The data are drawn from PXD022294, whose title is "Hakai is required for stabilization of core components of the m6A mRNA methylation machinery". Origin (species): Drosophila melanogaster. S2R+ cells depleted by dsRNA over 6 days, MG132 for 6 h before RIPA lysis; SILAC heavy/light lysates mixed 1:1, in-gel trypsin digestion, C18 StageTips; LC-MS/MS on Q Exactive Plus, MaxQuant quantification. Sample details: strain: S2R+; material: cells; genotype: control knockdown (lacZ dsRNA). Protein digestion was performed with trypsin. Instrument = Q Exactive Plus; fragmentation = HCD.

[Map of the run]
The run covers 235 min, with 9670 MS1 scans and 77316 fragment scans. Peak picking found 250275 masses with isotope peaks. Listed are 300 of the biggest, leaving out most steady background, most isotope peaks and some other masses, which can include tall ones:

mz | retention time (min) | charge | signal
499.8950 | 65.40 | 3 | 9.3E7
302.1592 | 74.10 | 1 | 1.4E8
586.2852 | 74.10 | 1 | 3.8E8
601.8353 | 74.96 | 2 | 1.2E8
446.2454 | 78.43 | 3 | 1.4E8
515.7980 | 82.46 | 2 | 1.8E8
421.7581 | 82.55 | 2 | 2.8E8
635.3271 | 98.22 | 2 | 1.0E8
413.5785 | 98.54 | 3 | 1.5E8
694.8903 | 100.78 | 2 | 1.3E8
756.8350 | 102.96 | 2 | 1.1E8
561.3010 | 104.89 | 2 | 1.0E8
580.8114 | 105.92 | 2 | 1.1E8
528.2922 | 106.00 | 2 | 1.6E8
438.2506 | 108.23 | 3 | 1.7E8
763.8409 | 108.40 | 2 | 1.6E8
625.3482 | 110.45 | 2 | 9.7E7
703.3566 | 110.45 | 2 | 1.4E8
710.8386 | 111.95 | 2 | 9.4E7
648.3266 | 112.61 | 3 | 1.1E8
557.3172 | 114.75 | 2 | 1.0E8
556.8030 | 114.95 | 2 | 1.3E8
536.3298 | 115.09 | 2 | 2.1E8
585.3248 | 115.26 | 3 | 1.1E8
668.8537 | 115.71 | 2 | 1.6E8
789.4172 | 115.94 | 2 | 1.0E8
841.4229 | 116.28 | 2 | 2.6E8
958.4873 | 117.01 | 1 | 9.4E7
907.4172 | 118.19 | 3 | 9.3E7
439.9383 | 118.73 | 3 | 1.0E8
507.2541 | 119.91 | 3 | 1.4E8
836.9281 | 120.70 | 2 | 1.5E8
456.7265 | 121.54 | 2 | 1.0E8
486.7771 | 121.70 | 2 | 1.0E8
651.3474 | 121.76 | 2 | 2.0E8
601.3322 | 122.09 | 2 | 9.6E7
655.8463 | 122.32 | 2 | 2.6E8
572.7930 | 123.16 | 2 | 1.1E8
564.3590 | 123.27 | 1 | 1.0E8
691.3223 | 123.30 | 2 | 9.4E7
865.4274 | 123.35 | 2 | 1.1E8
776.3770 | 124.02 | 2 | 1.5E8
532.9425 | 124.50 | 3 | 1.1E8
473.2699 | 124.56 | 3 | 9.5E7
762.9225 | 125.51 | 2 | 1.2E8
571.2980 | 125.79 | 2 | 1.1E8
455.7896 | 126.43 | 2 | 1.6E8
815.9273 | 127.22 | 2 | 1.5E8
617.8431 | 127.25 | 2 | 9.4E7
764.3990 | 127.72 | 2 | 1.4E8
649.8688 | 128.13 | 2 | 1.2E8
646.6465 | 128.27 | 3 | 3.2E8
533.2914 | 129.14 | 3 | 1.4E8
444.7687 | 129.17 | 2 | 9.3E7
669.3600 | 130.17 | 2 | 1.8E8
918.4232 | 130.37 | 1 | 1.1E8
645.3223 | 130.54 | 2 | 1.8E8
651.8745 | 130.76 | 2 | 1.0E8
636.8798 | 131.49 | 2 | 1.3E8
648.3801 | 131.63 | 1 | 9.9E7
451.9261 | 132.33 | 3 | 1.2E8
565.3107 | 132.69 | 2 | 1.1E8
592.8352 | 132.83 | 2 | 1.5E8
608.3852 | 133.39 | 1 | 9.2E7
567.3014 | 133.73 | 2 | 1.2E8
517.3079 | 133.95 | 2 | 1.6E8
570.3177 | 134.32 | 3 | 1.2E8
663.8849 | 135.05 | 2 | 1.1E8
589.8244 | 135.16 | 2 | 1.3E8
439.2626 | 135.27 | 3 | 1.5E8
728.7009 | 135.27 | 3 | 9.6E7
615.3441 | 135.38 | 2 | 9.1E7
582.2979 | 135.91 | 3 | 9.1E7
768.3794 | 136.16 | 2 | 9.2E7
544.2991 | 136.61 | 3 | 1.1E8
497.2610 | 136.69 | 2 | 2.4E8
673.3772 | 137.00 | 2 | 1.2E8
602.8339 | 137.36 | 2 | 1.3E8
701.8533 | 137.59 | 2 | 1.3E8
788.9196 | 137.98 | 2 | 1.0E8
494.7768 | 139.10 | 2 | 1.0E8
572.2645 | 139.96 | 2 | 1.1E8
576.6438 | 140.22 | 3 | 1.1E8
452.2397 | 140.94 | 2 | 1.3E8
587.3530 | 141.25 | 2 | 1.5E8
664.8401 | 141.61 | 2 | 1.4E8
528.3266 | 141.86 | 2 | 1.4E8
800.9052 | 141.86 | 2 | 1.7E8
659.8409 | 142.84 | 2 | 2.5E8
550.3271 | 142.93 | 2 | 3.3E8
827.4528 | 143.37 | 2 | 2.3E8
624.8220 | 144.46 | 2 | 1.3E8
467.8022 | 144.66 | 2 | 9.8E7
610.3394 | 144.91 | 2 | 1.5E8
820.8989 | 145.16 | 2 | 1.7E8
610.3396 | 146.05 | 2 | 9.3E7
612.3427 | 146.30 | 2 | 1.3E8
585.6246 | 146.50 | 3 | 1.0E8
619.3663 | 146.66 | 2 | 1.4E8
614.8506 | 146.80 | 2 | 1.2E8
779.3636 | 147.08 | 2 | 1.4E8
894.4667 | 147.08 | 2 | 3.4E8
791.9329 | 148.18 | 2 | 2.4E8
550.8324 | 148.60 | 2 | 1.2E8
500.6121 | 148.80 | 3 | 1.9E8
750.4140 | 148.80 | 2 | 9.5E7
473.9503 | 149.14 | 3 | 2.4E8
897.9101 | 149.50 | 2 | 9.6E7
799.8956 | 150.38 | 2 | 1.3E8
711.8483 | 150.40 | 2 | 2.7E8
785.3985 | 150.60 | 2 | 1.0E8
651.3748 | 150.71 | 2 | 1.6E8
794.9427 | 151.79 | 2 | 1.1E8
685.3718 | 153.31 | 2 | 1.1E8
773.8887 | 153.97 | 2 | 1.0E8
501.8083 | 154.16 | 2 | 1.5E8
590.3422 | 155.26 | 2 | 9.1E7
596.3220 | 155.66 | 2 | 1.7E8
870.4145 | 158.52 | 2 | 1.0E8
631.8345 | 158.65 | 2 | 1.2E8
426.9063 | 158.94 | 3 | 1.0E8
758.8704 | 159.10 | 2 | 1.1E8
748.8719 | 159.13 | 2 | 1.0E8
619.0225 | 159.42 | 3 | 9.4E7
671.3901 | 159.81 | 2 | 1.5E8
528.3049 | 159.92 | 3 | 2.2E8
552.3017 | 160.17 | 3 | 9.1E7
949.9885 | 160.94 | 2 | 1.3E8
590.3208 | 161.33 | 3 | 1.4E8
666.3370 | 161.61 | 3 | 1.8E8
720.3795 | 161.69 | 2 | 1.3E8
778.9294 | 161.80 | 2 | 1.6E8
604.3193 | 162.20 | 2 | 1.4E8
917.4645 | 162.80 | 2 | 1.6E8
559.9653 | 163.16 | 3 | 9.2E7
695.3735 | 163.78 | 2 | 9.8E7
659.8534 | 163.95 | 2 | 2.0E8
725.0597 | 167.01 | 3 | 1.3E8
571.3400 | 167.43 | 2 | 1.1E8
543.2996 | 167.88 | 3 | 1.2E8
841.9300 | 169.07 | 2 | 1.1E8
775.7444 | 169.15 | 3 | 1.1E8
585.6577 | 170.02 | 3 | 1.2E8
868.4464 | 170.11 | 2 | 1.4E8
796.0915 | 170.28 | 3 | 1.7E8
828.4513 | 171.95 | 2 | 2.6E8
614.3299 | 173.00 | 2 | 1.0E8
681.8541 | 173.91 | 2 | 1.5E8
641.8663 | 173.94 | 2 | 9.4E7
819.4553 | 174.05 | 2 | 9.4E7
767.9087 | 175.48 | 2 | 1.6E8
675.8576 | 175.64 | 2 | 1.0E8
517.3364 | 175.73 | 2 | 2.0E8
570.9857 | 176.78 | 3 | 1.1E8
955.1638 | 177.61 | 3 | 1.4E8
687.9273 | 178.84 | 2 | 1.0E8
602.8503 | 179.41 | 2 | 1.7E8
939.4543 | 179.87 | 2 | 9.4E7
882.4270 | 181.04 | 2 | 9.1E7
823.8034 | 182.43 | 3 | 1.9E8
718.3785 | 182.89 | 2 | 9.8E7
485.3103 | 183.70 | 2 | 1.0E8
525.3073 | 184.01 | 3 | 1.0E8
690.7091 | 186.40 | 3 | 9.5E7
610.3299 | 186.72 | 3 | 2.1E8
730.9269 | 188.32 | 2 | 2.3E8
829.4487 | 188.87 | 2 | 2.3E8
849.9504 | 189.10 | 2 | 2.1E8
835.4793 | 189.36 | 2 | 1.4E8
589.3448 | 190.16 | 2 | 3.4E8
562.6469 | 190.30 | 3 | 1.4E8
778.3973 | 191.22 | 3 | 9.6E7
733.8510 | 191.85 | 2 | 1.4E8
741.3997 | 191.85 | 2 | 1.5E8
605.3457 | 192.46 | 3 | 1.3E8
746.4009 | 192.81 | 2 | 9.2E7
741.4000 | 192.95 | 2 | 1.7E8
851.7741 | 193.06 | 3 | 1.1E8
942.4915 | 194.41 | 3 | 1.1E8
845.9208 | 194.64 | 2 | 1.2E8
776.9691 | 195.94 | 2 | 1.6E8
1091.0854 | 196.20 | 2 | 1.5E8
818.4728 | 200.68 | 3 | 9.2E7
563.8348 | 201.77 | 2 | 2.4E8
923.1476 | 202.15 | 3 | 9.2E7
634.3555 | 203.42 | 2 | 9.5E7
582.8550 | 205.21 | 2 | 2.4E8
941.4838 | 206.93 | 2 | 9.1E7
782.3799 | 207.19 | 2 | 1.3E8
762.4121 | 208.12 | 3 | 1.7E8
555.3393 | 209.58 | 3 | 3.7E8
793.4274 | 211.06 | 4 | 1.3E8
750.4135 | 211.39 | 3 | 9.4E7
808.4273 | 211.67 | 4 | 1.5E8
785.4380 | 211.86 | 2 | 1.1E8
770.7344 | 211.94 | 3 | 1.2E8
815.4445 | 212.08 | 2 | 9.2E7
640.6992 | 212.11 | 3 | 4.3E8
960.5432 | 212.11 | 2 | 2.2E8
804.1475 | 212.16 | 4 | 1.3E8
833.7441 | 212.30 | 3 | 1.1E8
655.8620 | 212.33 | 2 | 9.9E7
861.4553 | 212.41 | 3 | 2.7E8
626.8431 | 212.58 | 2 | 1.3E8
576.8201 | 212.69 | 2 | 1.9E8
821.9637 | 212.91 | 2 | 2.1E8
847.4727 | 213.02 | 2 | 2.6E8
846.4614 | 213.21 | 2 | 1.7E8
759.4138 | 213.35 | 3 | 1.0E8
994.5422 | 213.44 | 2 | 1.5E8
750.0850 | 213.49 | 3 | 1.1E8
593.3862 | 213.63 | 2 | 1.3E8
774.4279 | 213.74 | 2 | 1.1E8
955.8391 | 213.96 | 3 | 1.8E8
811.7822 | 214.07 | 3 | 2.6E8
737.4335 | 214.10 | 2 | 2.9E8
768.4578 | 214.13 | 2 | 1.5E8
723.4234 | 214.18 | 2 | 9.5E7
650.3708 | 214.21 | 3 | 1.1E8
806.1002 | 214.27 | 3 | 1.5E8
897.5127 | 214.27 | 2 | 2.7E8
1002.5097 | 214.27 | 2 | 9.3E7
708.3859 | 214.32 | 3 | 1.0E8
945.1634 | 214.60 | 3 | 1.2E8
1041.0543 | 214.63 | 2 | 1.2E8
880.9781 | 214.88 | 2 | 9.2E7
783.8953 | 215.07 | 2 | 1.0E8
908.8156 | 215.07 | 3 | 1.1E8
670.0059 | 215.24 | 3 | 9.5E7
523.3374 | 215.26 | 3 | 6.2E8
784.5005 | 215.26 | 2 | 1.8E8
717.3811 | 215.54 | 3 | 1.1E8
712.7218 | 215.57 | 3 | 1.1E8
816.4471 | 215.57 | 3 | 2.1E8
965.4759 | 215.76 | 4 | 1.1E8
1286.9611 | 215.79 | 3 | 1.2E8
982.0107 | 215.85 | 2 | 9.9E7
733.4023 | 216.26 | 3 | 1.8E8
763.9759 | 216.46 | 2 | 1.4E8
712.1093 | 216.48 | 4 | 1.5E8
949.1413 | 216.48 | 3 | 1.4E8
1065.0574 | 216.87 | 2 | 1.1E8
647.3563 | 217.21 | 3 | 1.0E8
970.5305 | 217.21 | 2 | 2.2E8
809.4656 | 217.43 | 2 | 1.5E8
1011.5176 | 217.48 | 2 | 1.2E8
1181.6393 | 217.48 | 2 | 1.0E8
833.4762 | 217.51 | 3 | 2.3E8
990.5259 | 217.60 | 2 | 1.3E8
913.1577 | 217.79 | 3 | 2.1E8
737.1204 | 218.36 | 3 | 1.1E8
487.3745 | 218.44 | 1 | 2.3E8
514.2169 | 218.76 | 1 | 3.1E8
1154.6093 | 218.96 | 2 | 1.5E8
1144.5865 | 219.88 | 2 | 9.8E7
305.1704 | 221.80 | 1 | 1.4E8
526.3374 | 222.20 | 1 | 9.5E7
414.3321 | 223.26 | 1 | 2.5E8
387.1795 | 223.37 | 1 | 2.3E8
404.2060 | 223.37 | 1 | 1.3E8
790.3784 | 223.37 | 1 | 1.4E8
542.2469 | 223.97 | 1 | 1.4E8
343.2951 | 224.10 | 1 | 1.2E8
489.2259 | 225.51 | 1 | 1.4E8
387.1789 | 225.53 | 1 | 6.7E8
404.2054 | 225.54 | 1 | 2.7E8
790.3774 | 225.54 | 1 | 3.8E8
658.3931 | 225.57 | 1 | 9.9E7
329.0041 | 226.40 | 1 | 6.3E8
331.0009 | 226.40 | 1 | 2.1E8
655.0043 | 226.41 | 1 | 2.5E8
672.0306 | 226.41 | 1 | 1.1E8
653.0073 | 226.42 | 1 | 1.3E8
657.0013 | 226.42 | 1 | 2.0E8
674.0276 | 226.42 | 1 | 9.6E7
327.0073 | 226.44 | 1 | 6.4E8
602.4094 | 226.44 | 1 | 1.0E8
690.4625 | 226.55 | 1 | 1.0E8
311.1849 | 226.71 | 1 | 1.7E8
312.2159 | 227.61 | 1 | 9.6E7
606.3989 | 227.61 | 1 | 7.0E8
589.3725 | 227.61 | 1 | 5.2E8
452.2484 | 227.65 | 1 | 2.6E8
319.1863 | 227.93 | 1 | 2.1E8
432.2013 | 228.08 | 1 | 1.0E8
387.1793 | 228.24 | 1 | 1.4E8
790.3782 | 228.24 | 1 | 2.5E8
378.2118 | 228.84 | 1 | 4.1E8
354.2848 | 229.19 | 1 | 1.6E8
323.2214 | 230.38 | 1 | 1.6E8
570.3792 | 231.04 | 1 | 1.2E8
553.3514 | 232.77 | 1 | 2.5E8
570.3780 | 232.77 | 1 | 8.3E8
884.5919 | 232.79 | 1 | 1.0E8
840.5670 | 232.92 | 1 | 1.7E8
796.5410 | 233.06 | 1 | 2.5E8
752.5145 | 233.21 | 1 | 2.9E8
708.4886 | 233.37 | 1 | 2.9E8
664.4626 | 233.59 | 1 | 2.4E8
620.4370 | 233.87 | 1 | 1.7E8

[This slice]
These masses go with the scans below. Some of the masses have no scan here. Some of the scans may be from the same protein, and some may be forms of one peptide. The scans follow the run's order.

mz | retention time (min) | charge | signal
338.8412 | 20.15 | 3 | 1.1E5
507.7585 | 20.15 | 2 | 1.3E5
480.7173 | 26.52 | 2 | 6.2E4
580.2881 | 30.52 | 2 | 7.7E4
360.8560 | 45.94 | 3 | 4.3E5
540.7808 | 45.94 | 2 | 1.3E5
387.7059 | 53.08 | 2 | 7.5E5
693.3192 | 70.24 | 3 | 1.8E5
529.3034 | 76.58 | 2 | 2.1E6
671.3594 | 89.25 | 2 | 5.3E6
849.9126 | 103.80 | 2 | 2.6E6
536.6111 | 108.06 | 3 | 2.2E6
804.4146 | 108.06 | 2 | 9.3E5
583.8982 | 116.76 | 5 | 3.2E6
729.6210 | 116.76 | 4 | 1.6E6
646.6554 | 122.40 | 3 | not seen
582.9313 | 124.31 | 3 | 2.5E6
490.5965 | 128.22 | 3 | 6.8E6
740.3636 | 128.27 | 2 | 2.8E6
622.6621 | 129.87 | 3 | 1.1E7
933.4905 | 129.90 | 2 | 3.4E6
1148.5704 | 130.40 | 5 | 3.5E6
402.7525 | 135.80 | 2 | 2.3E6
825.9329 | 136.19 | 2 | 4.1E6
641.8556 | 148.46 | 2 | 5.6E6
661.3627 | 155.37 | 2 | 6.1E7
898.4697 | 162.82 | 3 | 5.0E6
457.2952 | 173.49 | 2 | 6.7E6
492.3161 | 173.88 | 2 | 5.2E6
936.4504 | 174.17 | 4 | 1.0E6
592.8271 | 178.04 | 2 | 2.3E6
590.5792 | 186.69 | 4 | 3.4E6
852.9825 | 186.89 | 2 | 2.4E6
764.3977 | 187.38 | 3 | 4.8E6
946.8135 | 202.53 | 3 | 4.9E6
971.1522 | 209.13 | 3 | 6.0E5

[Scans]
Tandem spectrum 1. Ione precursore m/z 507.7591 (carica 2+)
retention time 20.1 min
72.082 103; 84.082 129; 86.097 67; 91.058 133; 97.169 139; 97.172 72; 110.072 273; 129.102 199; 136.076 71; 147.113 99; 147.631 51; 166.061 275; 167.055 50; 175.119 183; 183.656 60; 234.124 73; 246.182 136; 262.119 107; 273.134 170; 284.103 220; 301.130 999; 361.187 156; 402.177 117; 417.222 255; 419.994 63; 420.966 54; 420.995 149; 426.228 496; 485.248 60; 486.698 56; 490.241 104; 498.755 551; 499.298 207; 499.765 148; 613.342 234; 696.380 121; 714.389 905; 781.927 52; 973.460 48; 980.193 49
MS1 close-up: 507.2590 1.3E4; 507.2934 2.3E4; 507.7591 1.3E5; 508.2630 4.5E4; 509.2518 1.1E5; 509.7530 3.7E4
Assignment: YHTNPQVR
Conf.: probable, 90%
Source protein: Carboxypeptidase D (svr, P42787)
Peak labels:
y1: 175.119
y4: 499.298
y5: 613.342
y6: 714.389
y7++: 426.228
b2: 301.130
b3: 402.177
y6-H2O: 696.380
y7-H2O++: 417.222
a2: 273.134
precursor-H2O++: 498.755
imm V: 72.082
imm H: 110.072
imm Y: 136.076

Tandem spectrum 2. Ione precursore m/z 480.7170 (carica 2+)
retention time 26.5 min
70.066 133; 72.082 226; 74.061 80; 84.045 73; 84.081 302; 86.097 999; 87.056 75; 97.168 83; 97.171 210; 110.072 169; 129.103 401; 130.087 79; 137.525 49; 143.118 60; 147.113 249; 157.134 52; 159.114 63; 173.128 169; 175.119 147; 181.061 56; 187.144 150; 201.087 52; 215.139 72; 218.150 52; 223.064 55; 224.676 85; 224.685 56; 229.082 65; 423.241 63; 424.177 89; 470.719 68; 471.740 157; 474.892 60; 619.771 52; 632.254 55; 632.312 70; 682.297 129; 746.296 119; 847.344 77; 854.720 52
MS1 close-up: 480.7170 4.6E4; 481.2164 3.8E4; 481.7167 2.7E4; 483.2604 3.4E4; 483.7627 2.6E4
Assignment: LTNM[Oxidation]M[Oxidation]YR
Conf.: favoured, 65%
Next best: none of these (outside chance, 35%)
Source protein: Carboxypeptidase D (svr, P42787), if the peptide is right
Peak labels:
y1: 175.119
y4: 632.254
y5: 746.296
y6: 847.344
y6++: 424.177
b2: 215.139
y5-CH4SO: 682.297
a2: 187.144
imm T: 74.061
imm L/I: 86.097
imm N: 87.056

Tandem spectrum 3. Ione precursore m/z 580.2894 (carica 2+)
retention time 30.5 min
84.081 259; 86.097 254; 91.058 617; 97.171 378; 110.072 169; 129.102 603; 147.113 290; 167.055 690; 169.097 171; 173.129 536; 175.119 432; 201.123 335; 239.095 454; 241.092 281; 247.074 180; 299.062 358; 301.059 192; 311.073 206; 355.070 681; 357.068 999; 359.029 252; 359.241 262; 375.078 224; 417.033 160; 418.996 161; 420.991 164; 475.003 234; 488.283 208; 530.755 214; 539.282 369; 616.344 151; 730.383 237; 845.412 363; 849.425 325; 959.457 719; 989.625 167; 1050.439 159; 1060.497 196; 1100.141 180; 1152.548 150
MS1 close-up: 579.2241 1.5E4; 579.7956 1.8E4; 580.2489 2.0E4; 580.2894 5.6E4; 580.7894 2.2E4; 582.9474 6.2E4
Assignment: VTNDNQEALR
Conf.: secure, 99%
Source protein: Carboxypeptidase D (svr, P42787)
Peak labels:
y1: 175.119
y3: 359.241
y4: 488.283
y5: 616.344
y6: 730.383
y7: 845.412
y8: 959.457
y9: 1060.497
y9++: 530.755
b2: 201.123
a2: 173.129
imm L/I: 86.097

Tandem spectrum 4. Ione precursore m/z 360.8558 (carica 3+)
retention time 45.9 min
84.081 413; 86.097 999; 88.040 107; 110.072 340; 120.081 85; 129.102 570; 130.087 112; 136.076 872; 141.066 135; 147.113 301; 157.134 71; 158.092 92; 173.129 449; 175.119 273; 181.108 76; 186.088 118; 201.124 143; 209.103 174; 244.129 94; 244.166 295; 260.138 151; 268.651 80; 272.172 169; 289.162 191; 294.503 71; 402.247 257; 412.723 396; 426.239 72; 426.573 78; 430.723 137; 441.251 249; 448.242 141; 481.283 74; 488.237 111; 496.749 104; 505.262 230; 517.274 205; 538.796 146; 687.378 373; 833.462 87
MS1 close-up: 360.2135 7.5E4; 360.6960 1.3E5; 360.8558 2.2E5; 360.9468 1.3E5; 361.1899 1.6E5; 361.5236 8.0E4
Assignment: ANAHGIDLNR
Conf.: secure, 99%
Source protein: Carboxypeptidase D (svr, P42787)
Peak labels:
y1: 175.119
y2: 289.162
y3: 402.247
y4: 517.274
y6: 687.378
y7++: 412.723
y8++: 448.242
y9++: 505.262
b2: 186.088
y9-NH3++: 496.749
a2: 158.092
internal AH-CO: 181.108
internal AH: 209.103
imm L/I: 86.097
imm D: 88.040
imm H: 110.072

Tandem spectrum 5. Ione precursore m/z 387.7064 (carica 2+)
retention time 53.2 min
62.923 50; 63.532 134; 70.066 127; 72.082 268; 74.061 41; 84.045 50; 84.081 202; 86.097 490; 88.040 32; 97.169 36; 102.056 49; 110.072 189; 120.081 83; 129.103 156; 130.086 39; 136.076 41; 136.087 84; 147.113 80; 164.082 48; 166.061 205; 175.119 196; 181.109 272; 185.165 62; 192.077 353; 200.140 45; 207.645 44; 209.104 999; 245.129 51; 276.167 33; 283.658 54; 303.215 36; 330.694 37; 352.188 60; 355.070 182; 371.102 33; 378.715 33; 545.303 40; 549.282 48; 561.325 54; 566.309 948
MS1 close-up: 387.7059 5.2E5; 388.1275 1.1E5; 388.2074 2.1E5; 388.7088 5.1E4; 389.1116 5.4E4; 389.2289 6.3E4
Assignment: no peptide assigned

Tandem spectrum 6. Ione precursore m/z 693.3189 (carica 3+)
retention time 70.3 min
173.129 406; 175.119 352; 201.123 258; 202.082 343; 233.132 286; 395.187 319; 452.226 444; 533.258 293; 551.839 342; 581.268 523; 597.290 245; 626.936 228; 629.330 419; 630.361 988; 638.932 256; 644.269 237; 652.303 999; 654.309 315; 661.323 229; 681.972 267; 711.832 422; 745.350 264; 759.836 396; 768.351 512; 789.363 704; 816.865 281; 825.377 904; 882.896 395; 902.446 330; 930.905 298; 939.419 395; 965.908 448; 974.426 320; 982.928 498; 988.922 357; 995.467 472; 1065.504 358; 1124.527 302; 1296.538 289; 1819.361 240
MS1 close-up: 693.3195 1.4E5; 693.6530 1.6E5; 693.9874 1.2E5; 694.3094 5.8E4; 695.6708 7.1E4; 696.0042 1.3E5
Assignment: ISNNNNNNQYLHAEYNR
Conf.: secure, 99%
Source protein: IP15286p (CG30387-RG, C3KGK2)
Peak labels:
y1: 175.119
y3: 452.226
y4: 581.268
y5: 652.303
y6: 789.363
y6++: 395.187
y7: 902.446
y8: 1065.504
y8++: 533.258
y9++: 597.290
y10++: 654.309
y12++: 768.351
y13++: 825.377
y15++: 939.419
y16++: 982.928
b2: 201.123
y12-NH3++: 759.836
y13-NH3++: 816.865
y15-NH3++: 930.905
y16-NH3++: 974.426
a2: 173.129
internal SN: 202.082

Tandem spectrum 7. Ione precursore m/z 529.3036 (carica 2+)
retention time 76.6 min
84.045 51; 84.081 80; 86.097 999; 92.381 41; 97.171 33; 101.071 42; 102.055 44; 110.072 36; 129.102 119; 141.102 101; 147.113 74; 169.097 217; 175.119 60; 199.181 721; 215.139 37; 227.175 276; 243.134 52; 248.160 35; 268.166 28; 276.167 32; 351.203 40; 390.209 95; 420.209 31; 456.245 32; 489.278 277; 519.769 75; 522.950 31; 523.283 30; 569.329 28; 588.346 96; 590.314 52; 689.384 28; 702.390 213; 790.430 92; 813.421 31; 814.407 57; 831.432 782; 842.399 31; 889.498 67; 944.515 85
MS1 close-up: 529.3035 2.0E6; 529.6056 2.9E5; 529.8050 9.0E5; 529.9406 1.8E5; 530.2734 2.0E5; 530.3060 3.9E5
Assignment: IIENVVNTR
Conf.: secure, 99%
Source protein: Carboxypeptidase D (svr, P42787)
Peak labels:
y1: 175.119
y2: 276.167
y3: 390.209
y4: 489.278
y5: 588.346
y6: 702.390
y7: 831.432
y8: 944.515
b2: 227.175
b5: 569.329
y7-H2O: 813.421
y7-NH3: 814.407
a2: 199.181
internal IE-CO: 215.139
internal IE: 243.134
internal IENV: 456.245
imm E-H2O: 84.045
imm L/I: 86.097
imm E: 102.055

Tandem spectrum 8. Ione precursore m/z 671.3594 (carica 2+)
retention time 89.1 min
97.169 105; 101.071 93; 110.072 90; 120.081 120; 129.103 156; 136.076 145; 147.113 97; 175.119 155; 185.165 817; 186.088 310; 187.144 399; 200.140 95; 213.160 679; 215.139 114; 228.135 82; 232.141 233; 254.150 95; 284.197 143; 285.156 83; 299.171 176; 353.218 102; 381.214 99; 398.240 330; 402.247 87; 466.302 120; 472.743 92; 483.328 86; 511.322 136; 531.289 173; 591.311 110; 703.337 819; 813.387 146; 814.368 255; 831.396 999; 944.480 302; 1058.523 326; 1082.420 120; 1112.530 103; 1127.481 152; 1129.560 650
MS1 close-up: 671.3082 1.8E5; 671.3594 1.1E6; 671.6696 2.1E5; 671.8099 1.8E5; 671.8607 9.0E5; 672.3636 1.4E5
Assignment: LVANIQGDEAVGR
Conf.: secure, 99%
Source protein: a variant or close relative of Carboxypeptidase D (svr, P42787)
Peak labels:
y1: 175.119
y2: 232.141
y4: 402.247
y5: 531.289
y7: 703.337
y8: 831.396
y9: 944.480
y9++: 472.743
y10: 1058.523
y11: 1129.560
b2: 213.160
b3: 284.197
b4: 398.240
b5: 511.322
y8-H2O: 813.387
y8-NH3: 814.368
y11-NH3: 1112.530
b4-NH3: 381.214
a2: 185.165
a5: 483.328
internal AN: 186.088
internal NI-CO: 200.140
internal NI: 228.135
internal VAN: 285.156
internal ANI: 299.171
imm Q: 101.071

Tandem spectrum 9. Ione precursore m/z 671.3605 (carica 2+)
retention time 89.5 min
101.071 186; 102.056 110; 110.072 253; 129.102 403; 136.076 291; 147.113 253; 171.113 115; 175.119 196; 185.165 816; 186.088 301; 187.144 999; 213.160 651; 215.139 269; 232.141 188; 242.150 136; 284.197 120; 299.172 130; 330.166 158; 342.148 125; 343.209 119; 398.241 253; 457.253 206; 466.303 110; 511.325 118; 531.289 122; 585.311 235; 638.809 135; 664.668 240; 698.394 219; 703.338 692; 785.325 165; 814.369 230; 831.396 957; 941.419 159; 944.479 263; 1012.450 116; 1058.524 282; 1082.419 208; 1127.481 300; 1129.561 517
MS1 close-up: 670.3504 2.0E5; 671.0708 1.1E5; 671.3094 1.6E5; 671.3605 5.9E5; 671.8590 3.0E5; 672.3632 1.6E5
The same precursor as scan 8 and at about the same time. Shared peaks include that scan's y1, y2, y5, y7, y8, y9, y10 and y11.
Assignment: LVANIQGDEAVGR
Conf.: secure, 99%
Source protein: a variant or close relative of Carboxypeptidase D (svr, P42787)
Peak labels:
y1: 175.119
y2: 232.141
y5: 531.289
y7: 703.338
y8: 831.396
y9: 944.479
y10: 1058.524
y11: 1129.561
b2: 213.160
b3: 284.197
b4: 398.241
b5: 511.325
y8-NH3: 814.369
a2: 185.165
internal VA: 171.113
internal AN: 186.088
internal IQ: 242.150
internal ANI: 299.172
imm Q: 101.071
imm E: 102.056

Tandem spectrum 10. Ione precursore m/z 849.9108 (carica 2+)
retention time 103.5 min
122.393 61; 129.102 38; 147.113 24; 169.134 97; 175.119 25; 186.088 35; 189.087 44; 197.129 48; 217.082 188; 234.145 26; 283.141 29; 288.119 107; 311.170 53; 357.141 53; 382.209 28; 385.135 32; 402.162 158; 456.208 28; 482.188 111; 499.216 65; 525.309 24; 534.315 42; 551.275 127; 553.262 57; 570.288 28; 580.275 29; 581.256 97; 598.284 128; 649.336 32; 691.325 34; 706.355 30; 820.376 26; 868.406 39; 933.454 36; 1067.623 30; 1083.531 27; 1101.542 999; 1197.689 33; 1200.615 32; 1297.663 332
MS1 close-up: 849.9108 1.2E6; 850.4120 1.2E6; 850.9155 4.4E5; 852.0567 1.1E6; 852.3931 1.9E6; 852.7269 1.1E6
Assignment: TDANQHDEPFKQIR
Conf.: outside chance, 30%
Next best: none of these (favoured, 70%)
Source protein: HDC17741 (HDC17741, Q6IIK9), if the peptide is right
Peak labels:
y1: 175.119
y10: 1297.663
y10++: 649.336
y11++: 706.355
b2: 217.082
b3: 288.119
b4: 402.162
b4-NH3: 385.135
a2: 189.087

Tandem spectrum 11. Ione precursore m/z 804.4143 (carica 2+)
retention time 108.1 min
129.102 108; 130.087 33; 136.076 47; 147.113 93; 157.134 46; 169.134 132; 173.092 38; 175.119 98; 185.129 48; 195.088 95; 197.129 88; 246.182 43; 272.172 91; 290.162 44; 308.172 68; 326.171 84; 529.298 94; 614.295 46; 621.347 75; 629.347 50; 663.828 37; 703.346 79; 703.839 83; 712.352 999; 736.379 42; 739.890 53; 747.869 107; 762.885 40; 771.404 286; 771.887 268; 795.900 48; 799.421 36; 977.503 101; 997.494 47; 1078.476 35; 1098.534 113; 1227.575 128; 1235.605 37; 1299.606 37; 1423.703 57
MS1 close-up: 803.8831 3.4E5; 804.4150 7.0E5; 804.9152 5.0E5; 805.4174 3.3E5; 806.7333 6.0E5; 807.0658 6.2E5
Assignment: LAPVETNFDGNFRK
Conf.: secure, 99%
Source protein: Carboxypeptidase D (svr, P42787)
Peak labels:
y1: 147.113
y5: 621.347
y6: 736.379
y8: 997.494
y9: 1098.534
y10: 1227.575
y10++: 614.295
y11++: 663.828
y12: 1423.703
y12++: 712.352
y13++: 747.869
b2: 185.129
y1-H2O: 129.102
y1-NH3: 130.087
y12-H2O++: 703.346
y12-NH3++: 703.839
a2: 157.134
precursor-NH3++: 795.900
internal PV-CO: 169.134
internal PV: 197.129
internal PVE: 326.171

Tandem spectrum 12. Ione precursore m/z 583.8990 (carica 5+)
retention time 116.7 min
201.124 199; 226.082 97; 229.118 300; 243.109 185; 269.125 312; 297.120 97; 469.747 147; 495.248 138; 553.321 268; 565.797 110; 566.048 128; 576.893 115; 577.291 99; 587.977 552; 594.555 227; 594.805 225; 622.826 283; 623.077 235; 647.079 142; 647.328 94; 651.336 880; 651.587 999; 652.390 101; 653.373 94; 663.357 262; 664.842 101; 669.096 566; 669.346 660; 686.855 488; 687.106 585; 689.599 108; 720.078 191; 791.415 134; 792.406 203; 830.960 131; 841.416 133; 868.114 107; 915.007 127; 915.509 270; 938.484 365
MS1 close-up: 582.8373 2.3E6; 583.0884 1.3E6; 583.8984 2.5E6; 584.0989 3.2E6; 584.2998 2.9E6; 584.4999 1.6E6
Assignment: GNAANIDLNRDFPDRLEQSHVHQLR
Conf.: probable, 90%
Source protein: Carboxypeptidase D (svr, P42787)
Peak labels:
y4: 553.321
y5: 652.390
y14+++: 587.977
y19+++: 792.406
y21+++: 868.114
b3: 243.109
b3-NH3: 226.082
b4-NH3: 297.120

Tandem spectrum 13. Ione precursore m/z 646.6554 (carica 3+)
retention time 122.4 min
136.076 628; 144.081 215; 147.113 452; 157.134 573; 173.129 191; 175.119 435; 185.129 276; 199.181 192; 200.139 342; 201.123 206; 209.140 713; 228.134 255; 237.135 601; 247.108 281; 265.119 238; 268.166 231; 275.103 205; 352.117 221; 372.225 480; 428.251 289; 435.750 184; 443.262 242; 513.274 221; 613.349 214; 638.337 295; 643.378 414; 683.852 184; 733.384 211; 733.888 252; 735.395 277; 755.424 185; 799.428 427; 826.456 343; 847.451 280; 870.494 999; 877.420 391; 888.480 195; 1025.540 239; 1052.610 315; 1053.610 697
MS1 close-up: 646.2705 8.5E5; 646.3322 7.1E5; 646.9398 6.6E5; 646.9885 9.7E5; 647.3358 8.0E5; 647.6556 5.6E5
Assignment: unidentified

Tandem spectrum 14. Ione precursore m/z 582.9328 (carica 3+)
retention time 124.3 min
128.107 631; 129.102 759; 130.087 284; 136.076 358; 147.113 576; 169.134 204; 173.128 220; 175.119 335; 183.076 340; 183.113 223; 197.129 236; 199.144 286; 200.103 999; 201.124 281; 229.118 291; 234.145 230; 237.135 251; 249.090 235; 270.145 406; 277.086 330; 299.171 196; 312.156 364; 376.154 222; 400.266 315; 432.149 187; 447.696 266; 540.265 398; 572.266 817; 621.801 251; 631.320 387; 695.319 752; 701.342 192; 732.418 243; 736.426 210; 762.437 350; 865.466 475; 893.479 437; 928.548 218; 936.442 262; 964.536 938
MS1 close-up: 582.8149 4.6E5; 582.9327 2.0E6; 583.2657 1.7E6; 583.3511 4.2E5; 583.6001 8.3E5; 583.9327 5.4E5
Assignment: M[Oxidation]EVEVPDVHPFEM[Oxidation]R
Conf.: probable, 90%
Source protein: Carboxypeptidase D (svr, P42787)
Peak labels:
y1: 175.119
y5: 695.319
y9++: 572.266
y10++: 621.801
b2: 277.086
b3: 376.154
y5-CH4SO: 631.320
y9-CH4SO++: 540.265
b3-CH4SO: 312.156
a2: 249.090

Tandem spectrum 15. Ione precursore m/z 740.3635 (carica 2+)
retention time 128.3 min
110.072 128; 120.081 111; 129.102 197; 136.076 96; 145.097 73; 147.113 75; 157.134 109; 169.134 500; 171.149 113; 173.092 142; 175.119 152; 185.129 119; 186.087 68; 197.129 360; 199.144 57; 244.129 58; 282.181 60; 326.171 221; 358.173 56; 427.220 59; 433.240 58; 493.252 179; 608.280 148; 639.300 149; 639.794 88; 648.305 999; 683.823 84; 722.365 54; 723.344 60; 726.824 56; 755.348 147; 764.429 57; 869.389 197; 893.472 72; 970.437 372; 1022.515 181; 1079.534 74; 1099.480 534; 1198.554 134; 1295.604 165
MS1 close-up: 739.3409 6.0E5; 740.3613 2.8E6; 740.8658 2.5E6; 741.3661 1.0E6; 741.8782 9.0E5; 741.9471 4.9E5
Against scan 11, the neutral mass is about 128.10 Da lighter. Shared peaks include that scan's b2. Shifted by that mass: that scan's y5 to 493.252 (y4 here), y6 to 608.280 (y5 here), y8 to 869.389 (y7 here), y9 to 970.437 (y8 here), y10 to 1099.480 (y9 here).
Assignment: LAPVETNFDGNFR
Conf.: secure, 99%
Source protein: Carboxypeptidase D (svr, P42787)
Peak labels:
y1: 175.119
y4: 493.252
y5: 608.280
y6: 755.348
y7: 869.389
y8: 970.437
y9: 1099.480
y10: 1198.554
y11: 1295.604
y11++: 648.305
y12++: 683.823
b2: 185.129
b3: 282.181
y11-H2O++: 639.300
y11-NH3++: 639.794
a2: 157.134
internal PV-CO: 169.134
internal PV: 197.129
internal PVE: 326.171
internal PVET: 427.220
imm F: 120.081
Probable co-eluting peptide: TAANVEEAFINTAK/2 at m/z 739.88, with y1 147.113, b2 173.092, b3 244.129, b4 358.173, y4 433.240, y7 764.429, y8 893.472, y9 1022.515

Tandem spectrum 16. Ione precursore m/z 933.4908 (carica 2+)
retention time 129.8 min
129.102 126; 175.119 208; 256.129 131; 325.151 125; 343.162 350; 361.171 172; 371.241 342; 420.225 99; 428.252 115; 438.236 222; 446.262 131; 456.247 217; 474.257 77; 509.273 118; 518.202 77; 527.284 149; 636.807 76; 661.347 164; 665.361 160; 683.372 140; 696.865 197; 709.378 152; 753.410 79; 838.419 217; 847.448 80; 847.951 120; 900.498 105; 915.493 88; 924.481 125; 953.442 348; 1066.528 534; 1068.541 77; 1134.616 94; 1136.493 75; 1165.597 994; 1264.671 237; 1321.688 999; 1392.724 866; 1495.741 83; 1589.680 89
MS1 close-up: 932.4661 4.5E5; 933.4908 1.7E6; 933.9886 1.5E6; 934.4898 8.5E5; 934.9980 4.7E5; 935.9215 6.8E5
Assignment: ATTSIAGVVLDESNHPVR
Conf.: secure, 99%
Source protein: Carboxypeptidase D (svr, P42787)
Peak labels:
y1: 175.119
y3: 371.241
y6: 709.378
y7: 838.419
y8: 953.442
y9: 1066.528
y10: 1165.597
y11: 1264.671
y12: 1321.688
y12++: 661.347
y13: 1392.724
y13++: 696.865
y14++: 753.410
y16++: 847.448
b4: 361.171
b5: 474.257
b15: 1495.741
b3-H2O: 256.129
b4-H2O: 343.162
b5-H2O: 456.247
b6-H2O: 527.284
b8-H2O: 683.372
a5: 446.262
precursor-H2O++: 924.481
y16++ 13C: 847.951

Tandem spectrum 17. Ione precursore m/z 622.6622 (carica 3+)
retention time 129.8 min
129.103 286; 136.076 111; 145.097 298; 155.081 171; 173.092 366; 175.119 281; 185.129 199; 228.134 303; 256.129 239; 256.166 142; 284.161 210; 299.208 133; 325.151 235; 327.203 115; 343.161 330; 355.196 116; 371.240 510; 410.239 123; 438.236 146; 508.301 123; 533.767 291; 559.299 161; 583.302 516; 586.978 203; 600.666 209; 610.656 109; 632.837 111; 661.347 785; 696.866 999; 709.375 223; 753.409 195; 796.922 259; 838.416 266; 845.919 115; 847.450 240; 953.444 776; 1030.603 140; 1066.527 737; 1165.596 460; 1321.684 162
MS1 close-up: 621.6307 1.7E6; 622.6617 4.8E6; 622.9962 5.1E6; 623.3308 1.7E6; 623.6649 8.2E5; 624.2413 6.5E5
The same neutral mass as scan 16, at another charge and at about the same time. The peaks in common include that scan's y8, y9, y10, y12, y12++, y13++, y14++ and y16++.
Assignment: ATTSIAGVVLDESNHPVR
Conf.: secure, 99%
Source protein: Carboxypeptidase D (svr, P42787)
Peak labels:
y1: 175.119
y3: 371.240
y4: 508.301
y6: 709.375
y7: 838.416
y8: 953.444
y9: 1066.527
y9++: 533.767
y10: 1165.596
y10++: 583.302
y11++: 632.837
y12: 1321.684
y12++: 661.347
y13++: 696.866
y14++: 753.409
y15++: 796.922
y16++: 847.450
b2: 173.092
b2-H2O: 155.081
b3-H2O: 256.129
b4-H2O: 343.161
a2: 145.097
internal IA: 185.129
internal AGV: 228.134
internal GVV: 256.166
internal AGVV: 327.203

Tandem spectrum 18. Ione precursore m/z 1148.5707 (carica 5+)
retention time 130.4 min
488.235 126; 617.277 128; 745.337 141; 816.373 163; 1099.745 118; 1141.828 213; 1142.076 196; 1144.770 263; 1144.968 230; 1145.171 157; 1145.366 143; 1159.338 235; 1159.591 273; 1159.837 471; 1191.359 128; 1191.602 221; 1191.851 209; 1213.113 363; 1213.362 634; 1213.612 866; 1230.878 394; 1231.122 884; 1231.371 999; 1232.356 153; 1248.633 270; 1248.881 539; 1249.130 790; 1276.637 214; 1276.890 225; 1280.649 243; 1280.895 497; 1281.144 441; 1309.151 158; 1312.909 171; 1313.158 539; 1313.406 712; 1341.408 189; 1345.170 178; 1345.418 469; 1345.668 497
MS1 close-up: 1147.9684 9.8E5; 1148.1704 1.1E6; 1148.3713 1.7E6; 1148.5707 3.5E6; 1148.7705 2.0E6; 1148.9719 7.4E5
Assignment: none found

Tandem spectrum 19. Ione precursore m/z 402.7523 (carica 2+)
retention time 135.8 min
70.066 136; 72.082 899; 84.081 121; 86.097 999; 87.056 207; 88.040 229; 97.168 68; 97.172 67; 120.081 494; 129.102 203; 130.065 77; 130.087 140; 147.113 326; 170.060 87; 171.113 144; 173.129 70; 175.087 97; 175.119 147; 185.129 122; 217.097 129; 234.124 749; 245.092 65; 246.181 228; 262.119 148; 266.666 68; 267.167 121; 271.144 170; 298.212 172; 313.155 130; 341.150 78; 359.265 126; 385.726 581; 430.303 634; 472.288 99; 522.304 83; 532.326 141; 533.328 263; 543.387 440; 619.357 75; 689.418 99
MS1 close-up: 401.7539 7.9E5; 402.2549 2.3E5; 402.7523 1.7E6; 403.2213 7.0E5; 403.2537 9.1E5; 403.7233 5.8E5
Assignment: NFLALVK
Conf.: secure, 99%
Source protein: Carboxypeptidase D (svr, P42787)
Peak labels:
y1: 147.113
y2: 246.181
y3: 359.265
y4: 430.303
y5: 543.387
b2: 262.119
y1-H2O: 129.102
y1-NH3: 130.087
b2-NH3: 245.092
a1: 87.056
a2: 234.124
internal LA: 185.129
internal LAL: 298.212
imm V: 72.082
imm K-NH3: 84.081
imm L/I: 86.097
imm F: 120.081

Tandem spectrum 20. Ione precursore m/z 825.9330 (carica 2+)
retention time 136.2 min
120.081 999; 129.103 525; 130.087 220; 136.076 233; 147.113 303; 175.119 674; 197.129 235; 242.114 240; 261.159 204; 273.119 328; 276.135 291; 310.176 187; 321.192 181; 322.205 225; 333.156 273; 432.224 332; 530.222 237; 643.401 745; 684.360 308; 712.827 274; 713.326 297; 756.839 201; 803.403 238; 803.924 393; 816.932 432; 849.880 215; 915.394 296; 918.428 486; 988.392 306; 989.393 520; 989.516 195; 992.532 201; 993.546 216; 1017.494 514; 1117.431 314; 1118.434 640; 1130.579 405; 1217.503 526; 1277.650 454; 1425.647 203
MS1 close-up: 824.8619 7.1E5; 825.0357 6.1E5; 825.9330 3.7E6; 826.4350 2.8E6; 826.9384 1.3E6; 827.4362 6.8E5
Assignment: none found

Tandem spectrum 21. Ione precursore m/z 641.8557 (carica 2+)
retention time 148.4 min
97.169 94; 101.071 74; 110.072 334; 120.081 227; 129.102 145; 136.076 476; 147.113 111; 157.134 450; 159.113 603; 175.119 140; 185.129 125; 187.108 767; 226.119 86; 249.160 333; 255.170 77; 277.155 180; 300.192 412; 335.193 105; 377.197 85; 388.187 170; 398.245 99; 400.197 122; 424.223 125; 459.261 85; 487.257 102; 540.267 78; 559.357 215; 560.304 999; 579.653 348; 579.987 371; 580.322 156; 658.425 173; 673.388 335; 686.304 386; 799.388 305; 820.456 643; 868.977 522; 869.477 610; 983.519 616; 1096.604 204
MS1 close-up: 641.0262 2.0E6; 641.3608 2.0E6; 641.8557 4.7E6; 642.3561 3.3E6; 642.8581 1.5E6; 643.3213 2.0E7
Assignment: SVIYFLPQTSK
Conf.: secure, 99%
Source protein: Carboxypeptidase D (svr, P42787)
Peak labels:
y1: 147.113
y3: 335.193
y5: 560.304
y6: 673.388
y8: 983.519
y9: 1096.604
b2: 187.108
b3: 300.192
b7: 820.456
y1-H2O: 129.102
a2: 159.113
internal PQ: 226.119
internal IY-CO: 249.160
internal IY: 277.155
internal IYF: 424.223
imm Q: 101.071
imm F: 120.081
imm Y: 136.076

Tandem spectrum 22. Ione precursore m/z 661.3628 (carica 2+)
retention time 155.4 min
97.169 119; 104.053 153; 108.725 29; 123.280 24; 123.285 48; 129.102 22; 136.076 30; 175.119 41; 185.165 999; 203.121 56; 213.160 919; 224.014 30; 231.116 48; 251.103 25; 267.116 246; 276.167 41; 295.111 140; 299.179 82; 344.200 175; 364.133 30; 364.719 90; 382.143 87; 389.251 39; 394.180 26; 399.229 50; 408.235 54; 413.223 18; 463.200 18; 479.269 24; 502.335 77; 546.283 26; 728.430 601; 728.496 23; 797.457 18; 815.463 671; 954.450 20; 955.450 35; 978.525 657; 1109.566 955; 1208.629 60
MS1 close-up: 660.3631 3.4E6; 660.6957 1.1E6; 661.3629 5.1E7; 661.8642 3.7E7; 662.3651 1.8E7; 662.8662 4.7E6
Assignment: unidentified

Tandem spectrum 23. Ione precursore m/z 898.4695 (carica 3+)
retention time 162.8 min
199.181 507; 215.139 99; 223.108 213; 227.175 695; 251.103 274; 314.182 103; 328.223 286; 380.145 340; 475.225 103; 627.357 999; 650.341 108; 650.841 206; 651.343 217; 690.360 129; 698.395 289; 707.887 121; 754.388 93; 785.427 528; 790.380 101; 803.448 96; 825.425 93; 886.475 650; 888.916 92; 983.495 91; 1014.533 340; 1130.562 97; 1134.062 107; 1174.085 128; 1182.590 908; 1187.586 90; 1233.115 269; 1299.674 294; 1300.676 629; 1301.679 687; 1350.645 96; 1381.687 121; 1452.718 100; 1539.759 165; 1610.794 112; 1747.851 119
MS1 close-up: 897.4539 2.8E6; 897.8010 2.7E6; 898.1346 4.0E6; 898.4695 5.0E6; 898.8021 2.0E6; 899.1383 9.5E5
Assignment: LLTPGLYSVHASAFGYQTSAPQQVR at M+2
Conf.: secure, 99%
Source protein: Carboxypeptidase D (svr, P42787)
Peak labels:
y5: 627.357
y5++: 314.182
y6: 698.395
y7: 785.427
y8: 886.475
y9: 1014.533
y12: 1381.687
y13: 1452.718
y14: 1539.759
y15: 1610.794
y16: 1747.851
y21++: 1134.062
y22++: 1182.590
y23++: 1233.115
b2: 227.175
b3: 328.223
y22-NH3++: 1174.085
a2: 199.181
internal LT: 215.139
internal YS-CO: 223.108
internal YS: 251.103

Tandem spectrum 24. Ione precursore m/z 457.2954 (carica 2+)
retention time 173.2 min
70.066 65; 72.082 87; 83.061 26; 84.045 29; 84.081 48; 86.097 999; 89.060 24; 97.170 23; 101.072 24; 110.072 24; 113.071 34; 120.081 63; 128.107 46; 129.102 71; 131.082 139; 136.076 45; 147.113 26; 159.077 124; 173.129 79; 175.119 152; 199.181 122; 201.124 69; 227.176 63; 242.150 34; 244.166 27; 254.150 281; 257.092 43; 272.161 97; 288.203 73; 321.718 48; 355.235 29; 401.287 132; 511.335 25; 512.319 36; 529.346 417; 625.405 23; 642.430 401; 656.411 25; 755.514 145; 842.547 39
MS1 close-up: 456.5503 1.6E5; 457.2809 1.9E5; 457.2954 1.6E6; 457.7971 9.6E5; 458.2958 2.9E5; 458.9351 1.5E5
Assignment: ASLLQLLR
Conf.: secure, 99%
Source protein: Carboxypeptidase D (svr, P42787)
Peak labels:
y1: 175.119
y2: 288.203
y3: 401.287
y4: 529.346
y5: 642.430
y5++: 321.718
y6: 755.514
y7: 842.547
b2: 159.077
b3: 272.161
y4-H2O: 511.335
y4-NH3: 512.319
y5-NH3: 625.405
b3-H2O: 254.150
a2: 131.082
a3: 244.166
internal SL-CO: 173.129
internal LL-CO: 199.181
internal SL: 201.124
internal LL: 227.176
internal LQ: 242.150
internal LLQ: 355.235
imm Q-NH3: 84.045
imm L/I: 86.097
imm Q: 101.072

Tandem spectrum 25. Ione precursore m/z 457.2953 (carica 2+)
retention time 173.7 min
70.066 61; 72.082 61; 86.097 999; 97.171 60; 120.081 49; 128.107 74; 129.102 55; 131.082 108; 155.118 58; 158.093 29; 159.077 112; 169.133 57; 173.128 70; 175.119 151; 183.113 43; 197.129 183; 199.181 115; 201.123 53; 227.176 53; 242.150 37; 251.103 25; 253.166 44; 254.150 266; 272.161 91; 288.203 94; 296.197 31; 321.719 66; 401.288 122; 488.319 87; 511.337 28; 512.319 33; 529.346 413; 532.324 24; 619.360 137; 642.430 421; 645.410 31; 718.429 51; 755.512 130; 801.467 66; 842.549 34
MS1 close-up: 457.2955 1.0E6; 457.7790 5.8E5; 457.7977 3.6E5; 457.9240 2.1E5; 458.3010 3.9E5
The same precursor as scan 24 and at about the same time. The peaks in common include scan 24's y1, y2, y3, y4, y5, y5++, y6 and y7.
Assignment: ASLLQLLR
Conf.: secure, 99%
Source protein: Carboxypeptidase D (svr, P42787)
Peak labels:
y1: 175.119
y2: 288.203
y3: 401.288
y4: 529.346
y5: 642.430
y5++: 321.719
y6: 755.512
y7: 842.549
b2: 159.077
b3: 272.161
y1-NH3: 158.093
y4-H2O: 511.337
y4-NH3: 512.319
b3-H2O: 254.150
a2: 131.082
internal SL-CO: 173.128
internal SL-H2O: 183.113
internal LL-CO: 199.181
internal SL: 201.123
internal LL: 227.176
internal LQ: 242.150
imm L/I: 86.097

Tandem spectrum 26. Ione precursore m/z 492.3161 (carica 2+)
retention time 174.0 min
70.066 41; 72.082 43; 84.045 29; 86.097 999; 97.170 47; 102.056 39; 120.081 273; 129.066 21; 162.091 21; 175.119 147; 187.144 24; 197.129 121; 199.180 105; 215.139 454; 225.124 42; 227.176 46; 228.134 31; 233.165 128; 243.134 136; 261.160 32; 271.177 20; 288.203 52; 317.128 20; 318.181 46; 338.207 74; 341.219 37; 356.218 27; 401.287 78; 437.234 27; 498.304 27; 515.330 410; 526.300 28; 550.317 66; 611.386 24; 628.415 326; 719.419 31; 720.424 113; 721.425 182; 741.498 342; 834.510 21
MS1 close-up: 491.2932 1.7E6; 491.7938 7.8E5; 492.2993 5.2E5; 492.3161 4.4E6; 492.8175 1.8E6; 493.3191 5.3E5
Assignment: EILLNLIR
Conf.: secure, 99%
Source protein: Carboxypeptidase D (svr, P42787)
Peak labels:
y1: 175.119
y2: 288.203
y3: 401.287
y4: 515.330
y5: 628.415
y6: 741.498
b2: 243.134
b3: 356.218
y2-NH3: 271.177
y4-NH3: 498.304
y5-NH3: 611.386
b2-H2O: 225.124
b3-H2O: 338.207
a1: 102.056
a2: 215.139
internal IL-CO: 199.180
internal IL: 227.176
internal LN: 228.134
internal LLN: 341.219
imm E-H2O: 84.045
imm L/I: 86.097

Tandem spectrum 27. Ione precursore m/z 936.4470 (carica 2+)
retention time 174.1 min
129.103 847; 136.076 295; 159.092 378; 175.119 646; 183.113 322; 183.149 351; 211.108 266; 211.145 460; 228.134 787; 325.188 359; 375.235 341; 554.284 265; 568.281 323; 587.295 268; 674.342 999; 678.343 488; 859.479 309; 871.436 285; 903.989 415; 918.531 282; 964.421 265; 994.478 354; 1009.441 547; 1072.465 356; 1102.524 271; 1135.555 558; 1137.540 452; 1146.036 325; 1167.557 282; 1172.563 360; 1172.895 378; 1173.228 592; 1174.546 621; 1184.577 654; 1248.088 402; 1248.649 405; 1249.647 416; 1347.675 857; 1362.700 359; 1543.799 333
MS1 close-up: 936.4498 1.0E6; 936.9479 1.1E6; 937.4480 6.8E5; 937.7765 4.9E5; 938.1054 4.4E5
Assignment: none found

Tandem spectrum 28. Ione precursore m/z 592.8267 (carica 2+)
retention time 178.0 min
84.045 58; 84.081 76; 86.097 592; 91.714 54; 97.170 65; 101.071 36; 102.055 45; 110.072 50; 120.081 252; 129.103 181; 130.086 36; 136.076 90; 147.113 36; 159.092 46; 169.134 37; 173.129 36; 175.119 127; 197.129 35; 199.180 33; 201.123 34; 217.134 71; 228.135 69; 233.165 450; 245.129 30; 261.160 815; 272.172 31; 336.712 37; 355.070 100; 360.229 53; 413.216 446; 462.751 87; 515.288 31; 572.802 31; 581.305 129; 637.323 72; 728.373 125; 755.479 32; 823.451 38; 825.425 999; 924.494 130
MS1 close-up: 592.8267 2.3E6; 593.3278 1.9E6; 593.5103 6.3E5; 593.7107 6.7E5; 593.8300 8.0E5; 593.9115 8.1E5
Assignment: LFVPFGSYVR
Conf.: secure, 99%
Source protein: SD09502p (Reck, Q960B5)
Peak labels:
y1: 175.119
y5: 581.305
y6: 728.373
y7: 825.425
y7++: 413.216
y8: 924.494
y8++: 462.751
b2: 261.160
b3: 360.229
a2: 233.165
internal VP-CO: 169.134
internal VP: 197.129
internal PF-CO: 217.134
internal PF: 245.129
imm L/I: 86.097
imm F: 120.081
imm Y: 136.076

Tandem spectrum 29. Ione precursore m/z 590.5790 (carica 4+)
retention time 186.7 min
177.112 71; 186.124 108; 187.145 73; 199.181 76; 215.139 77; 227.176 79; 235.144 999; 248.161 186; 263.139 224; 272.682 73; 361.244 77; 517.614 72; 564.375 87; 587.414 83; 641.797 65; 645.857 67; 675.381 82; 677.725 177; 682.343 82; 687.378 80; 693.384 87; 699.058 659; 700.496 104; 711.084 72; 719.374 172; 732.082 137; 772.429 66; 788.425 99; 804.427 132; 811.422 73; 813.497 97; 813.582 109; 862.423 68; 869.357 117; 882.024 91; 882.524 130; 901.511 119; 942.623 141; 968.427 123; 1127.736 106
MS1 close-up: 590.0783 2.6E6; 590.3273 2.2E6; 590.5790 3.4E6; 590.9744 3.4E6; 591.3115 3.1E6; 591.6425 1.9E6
Assignment: YVANM[Oxidation]HGNEVVGKELLLILTK at M+2
Conf.: secure, 98%
Source protein: Carboxypeptidase D (svr, P42787)
Peak labels:
y2: 248.161
y3: 361.244
y5: 587.414
y6: 700.496
y7: 813.582
y8: 942.623
y10: 1127.736
y10++: 564.375
y15++: 813.497
y16++: 882.024
y18+++: 675.381
y19+++: 699.058
y20+++: 732.082
b2: 263.139
b9-CH4SO: 968.427
a2: 235.144
internal GK: 186.124
internal LT-CO: 187.145
internal LL-CO: 199.181
internal LT: 215.139
internal LL: 227.176
y16++ 13C: 882.524

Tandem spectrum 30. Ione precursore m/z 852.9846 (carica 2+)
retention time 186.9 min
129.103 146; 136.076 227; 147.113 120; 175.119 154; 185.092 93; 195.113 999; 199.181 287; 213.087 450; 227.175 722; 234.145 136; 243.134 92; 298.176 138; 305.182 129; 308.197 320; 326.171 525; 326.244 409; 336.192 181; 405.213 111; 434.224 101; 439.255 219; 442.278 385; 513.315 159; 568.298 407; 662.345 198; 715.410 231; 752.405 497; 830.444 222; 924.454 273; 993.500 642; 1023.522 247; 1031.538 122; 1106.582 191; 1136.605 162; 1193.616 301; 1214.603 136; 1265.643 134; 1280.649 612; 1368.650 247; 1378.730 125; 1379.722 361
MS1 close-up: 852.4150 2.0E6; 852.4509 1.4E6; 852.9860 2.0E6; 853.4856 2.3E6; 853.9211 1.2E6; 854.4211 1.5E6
Assignment: LLVVSSLYDTTAPLGR
Conf.: probable, 90%
Source protein: Carboxypeptidase D (svr, P42787)
Peak labels:
y1: 175.119
y4: 442.278
y5: 513.315
y7: 715.410
y8: 830.444
y9: 993.500
y10: 1106.582
y11: 1193.616
y12: 1280.649
y13: 1379.722
b2: 227.175
b3: 326.244
a2: 199.181
imm Y: 136.076

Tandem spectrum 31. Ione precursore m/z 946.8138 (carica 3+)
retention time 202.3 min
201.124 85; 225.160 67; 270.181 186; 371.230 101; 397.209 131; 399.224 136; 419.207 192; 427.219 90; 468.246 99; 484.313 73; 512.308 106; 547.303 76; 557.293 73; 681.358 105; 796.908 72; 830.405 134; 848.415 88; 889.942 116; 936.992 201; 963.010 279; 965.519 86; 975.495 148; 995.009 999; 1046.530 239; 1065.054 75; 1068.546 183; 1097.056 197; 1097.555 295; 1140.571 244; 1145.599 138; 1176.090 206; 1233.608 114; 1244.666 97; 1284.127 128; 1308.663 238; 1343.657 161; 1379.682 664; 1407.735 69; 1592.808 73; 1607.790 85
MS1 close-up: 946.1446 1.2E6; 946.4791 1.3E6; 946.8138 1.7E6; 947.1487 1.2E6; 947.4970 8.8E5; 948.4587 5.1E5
Assignment: GLVTDASGFPIADANVYVAGLEEKPM[Oxidation]R at M+2
Conf.: secure, 98%
Source protein: Carboxypeptidase D (svr, P42787)
Peak labels:
y3: 419.207
y4: 547.303
y8: 975.495
y9: 1046.530
y10: 1145.599
y11: 1308.663
y12: 1407.735
y14: 1592.808
y14++: 796.908
y16++: 889.942
y18++: 995.009
y19++: 1068.546
y20++: 1097.056
y21++: 1140.571
y22++: 1176.090
y23++: 1233.608
y24++: 1284.127
b3: 270.181
b4: 371.230
b6: 557.293
b9: 848.415
y11-CH4SO: 1244.666
y18-CH4SO++: 963.010
y20-CH4SO++: 1065.054
b5-H2O: 468.246
b9-H2O: 830.405
internal VT: 201.124
internal PIAD: 397.209
y20++ 13C: 1097.555

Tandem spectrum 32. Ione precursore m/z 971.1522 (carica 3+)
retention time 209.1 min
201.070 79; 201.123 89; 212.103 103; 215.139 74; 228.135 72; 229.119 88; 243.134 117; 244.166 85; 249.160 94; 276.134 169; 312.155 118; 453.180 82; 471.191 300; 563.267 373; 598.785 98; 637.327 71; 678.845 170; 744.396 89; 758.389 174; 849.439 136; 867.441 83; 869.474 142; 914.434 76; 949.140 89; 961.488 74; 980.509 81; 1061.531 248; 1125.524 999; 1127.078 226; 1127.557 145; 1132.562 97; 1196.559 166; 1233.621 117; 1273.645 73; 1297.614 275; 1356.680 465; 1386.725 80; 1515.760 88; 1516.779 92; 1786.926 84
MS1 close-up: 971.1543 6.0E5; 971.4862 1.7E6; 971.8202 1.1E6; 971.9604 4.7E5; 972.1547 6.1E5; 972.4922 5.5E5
Assignment: FQLM[Oxidation]LPHGLYGLEVTAPNYESQM[Oxidation]IK
Conf.: probable, 90%
Source protein: Carboxypeptidase D (svr, P42787)
Peak labels:
y7: 914.434
y9: 1125.524
y9++: 563.267
y10: 1196.559
y10++: 598.785
y11: 1297.614
b2: 276.134
b11: 1273.645
b11++: 637.327
b12: 1386.725
b13: 1515.760
b13++: 758.389
b16: 1786.926
y9-CH4SO: 1061.531
y10-CH4SO: 1132.562
b15-H2O++: 849.439
internal VT: 201.123
internal PN: 212.103
internal LE-CO: 215.139
internal EV: 229.119
internal LE: 243.134

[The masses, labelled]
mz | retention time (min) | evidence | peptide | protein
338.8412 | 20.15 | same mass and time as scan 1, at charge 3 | YHTNPQVR | svr
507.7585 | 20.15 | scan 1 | YHTNPQVR | svr
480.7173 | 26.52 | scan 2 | LTNM[Oxidation]M[Oxidation]YR (uncertain) | svr, if the peptide is right
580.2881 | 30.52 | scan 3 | VTNDNQEALR | svr
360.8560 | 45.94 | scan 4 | ANAHGIDLNR | svr
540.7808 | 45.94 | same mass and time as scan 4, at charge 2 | ANAHGIDLNR | svr
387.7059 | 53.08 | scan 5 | unlabelled | -
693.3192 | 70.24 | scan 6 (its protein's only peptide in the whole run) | ISNNNNNNQYLHAEYNR | IP15286p (C3KGK2) (rests on one peptide)
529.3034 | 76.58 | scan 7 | IIENVVNTR | svr
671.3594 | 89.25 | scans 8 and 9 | LVANIQGDEAVGR | a variant or close relative of svr
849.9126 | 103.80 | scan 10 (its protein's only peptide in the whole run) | TDANQHDEPFKQIR (only a guess) | HDC17741 (Q6IIK9), if the peptide is right (rests on one peptide)
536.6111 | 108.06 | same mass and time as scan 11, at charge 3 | LAPVETNFDGNFRK | svr
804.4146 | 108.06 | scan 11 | LAPVETNFDGNFRK | svr
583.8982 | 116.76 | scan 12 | GNAANIDLNRDFPDRLEQSHVHQLR | svr
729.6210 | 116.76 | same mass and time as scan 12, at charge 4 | GNAANIDLNRDFPDRLEQSHVHQLR | svr
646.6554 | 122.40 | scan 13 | unlabelled | -
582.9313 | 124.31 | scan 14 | M[Oxidation]EVEVPDVHPFEM[Oxidation]R | svr
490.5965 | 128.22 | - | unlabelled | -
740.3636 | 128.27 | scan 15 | LAPVETNFDGNFR | svr
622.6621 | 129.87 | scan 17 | ATTSIAGVVLDESNHPVR | svr
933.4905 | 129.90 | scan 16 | ATTSIAGVVLDESNHPVR | svr
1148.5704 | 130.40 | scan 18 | unlabelled | -
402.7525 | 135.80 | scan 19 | NFLALVK | svr
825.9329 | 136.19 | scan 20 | unlabelled | -
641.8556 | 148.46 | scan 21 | SVIYFLPQTSK | svr
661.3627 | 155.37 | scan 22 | unlabelled | -
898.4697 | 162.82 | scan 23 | LLTPGLYSVHASAFGYQTSAPQQVR at M+2 | svr
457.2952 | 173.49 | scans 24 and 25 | ASLLQLLR | svr
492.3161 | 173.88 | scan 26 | EILLNLIR | svr
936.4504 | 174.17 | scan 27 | unlabelled | -
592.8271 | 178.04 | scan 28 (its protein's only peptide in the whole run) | LFVPFGSYVR | Reck (rests on one peptide)
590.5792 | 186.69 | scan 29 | YVANM[Oxidation]HGNEVVGKELLLILTK at M+2 | svr
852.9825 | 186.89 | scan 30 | LLVVSSLYDTTAPLGR | svr
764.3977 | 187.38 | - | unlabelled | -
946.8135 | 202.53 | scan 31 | GLVTDASGFPIADANVYVAGLEEKPM[Oxidation]R at M+2 | svr
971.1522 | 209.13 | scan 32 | FQLM[Oxidation]LPHGLYGLEVTAPNYESQM[Oxidation]IK | svr

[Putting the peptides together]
- Scans 1, 3, 4, 7, 8, 9, 11, 12, 14, 15, 16, 17, 19, 21, 23, 24, 25, 26, 29, 30, 31 and 32: 19 peptides of Carboxypeptidase D (svr, P42787) or of its close relatives. Scan 2 may belong here too.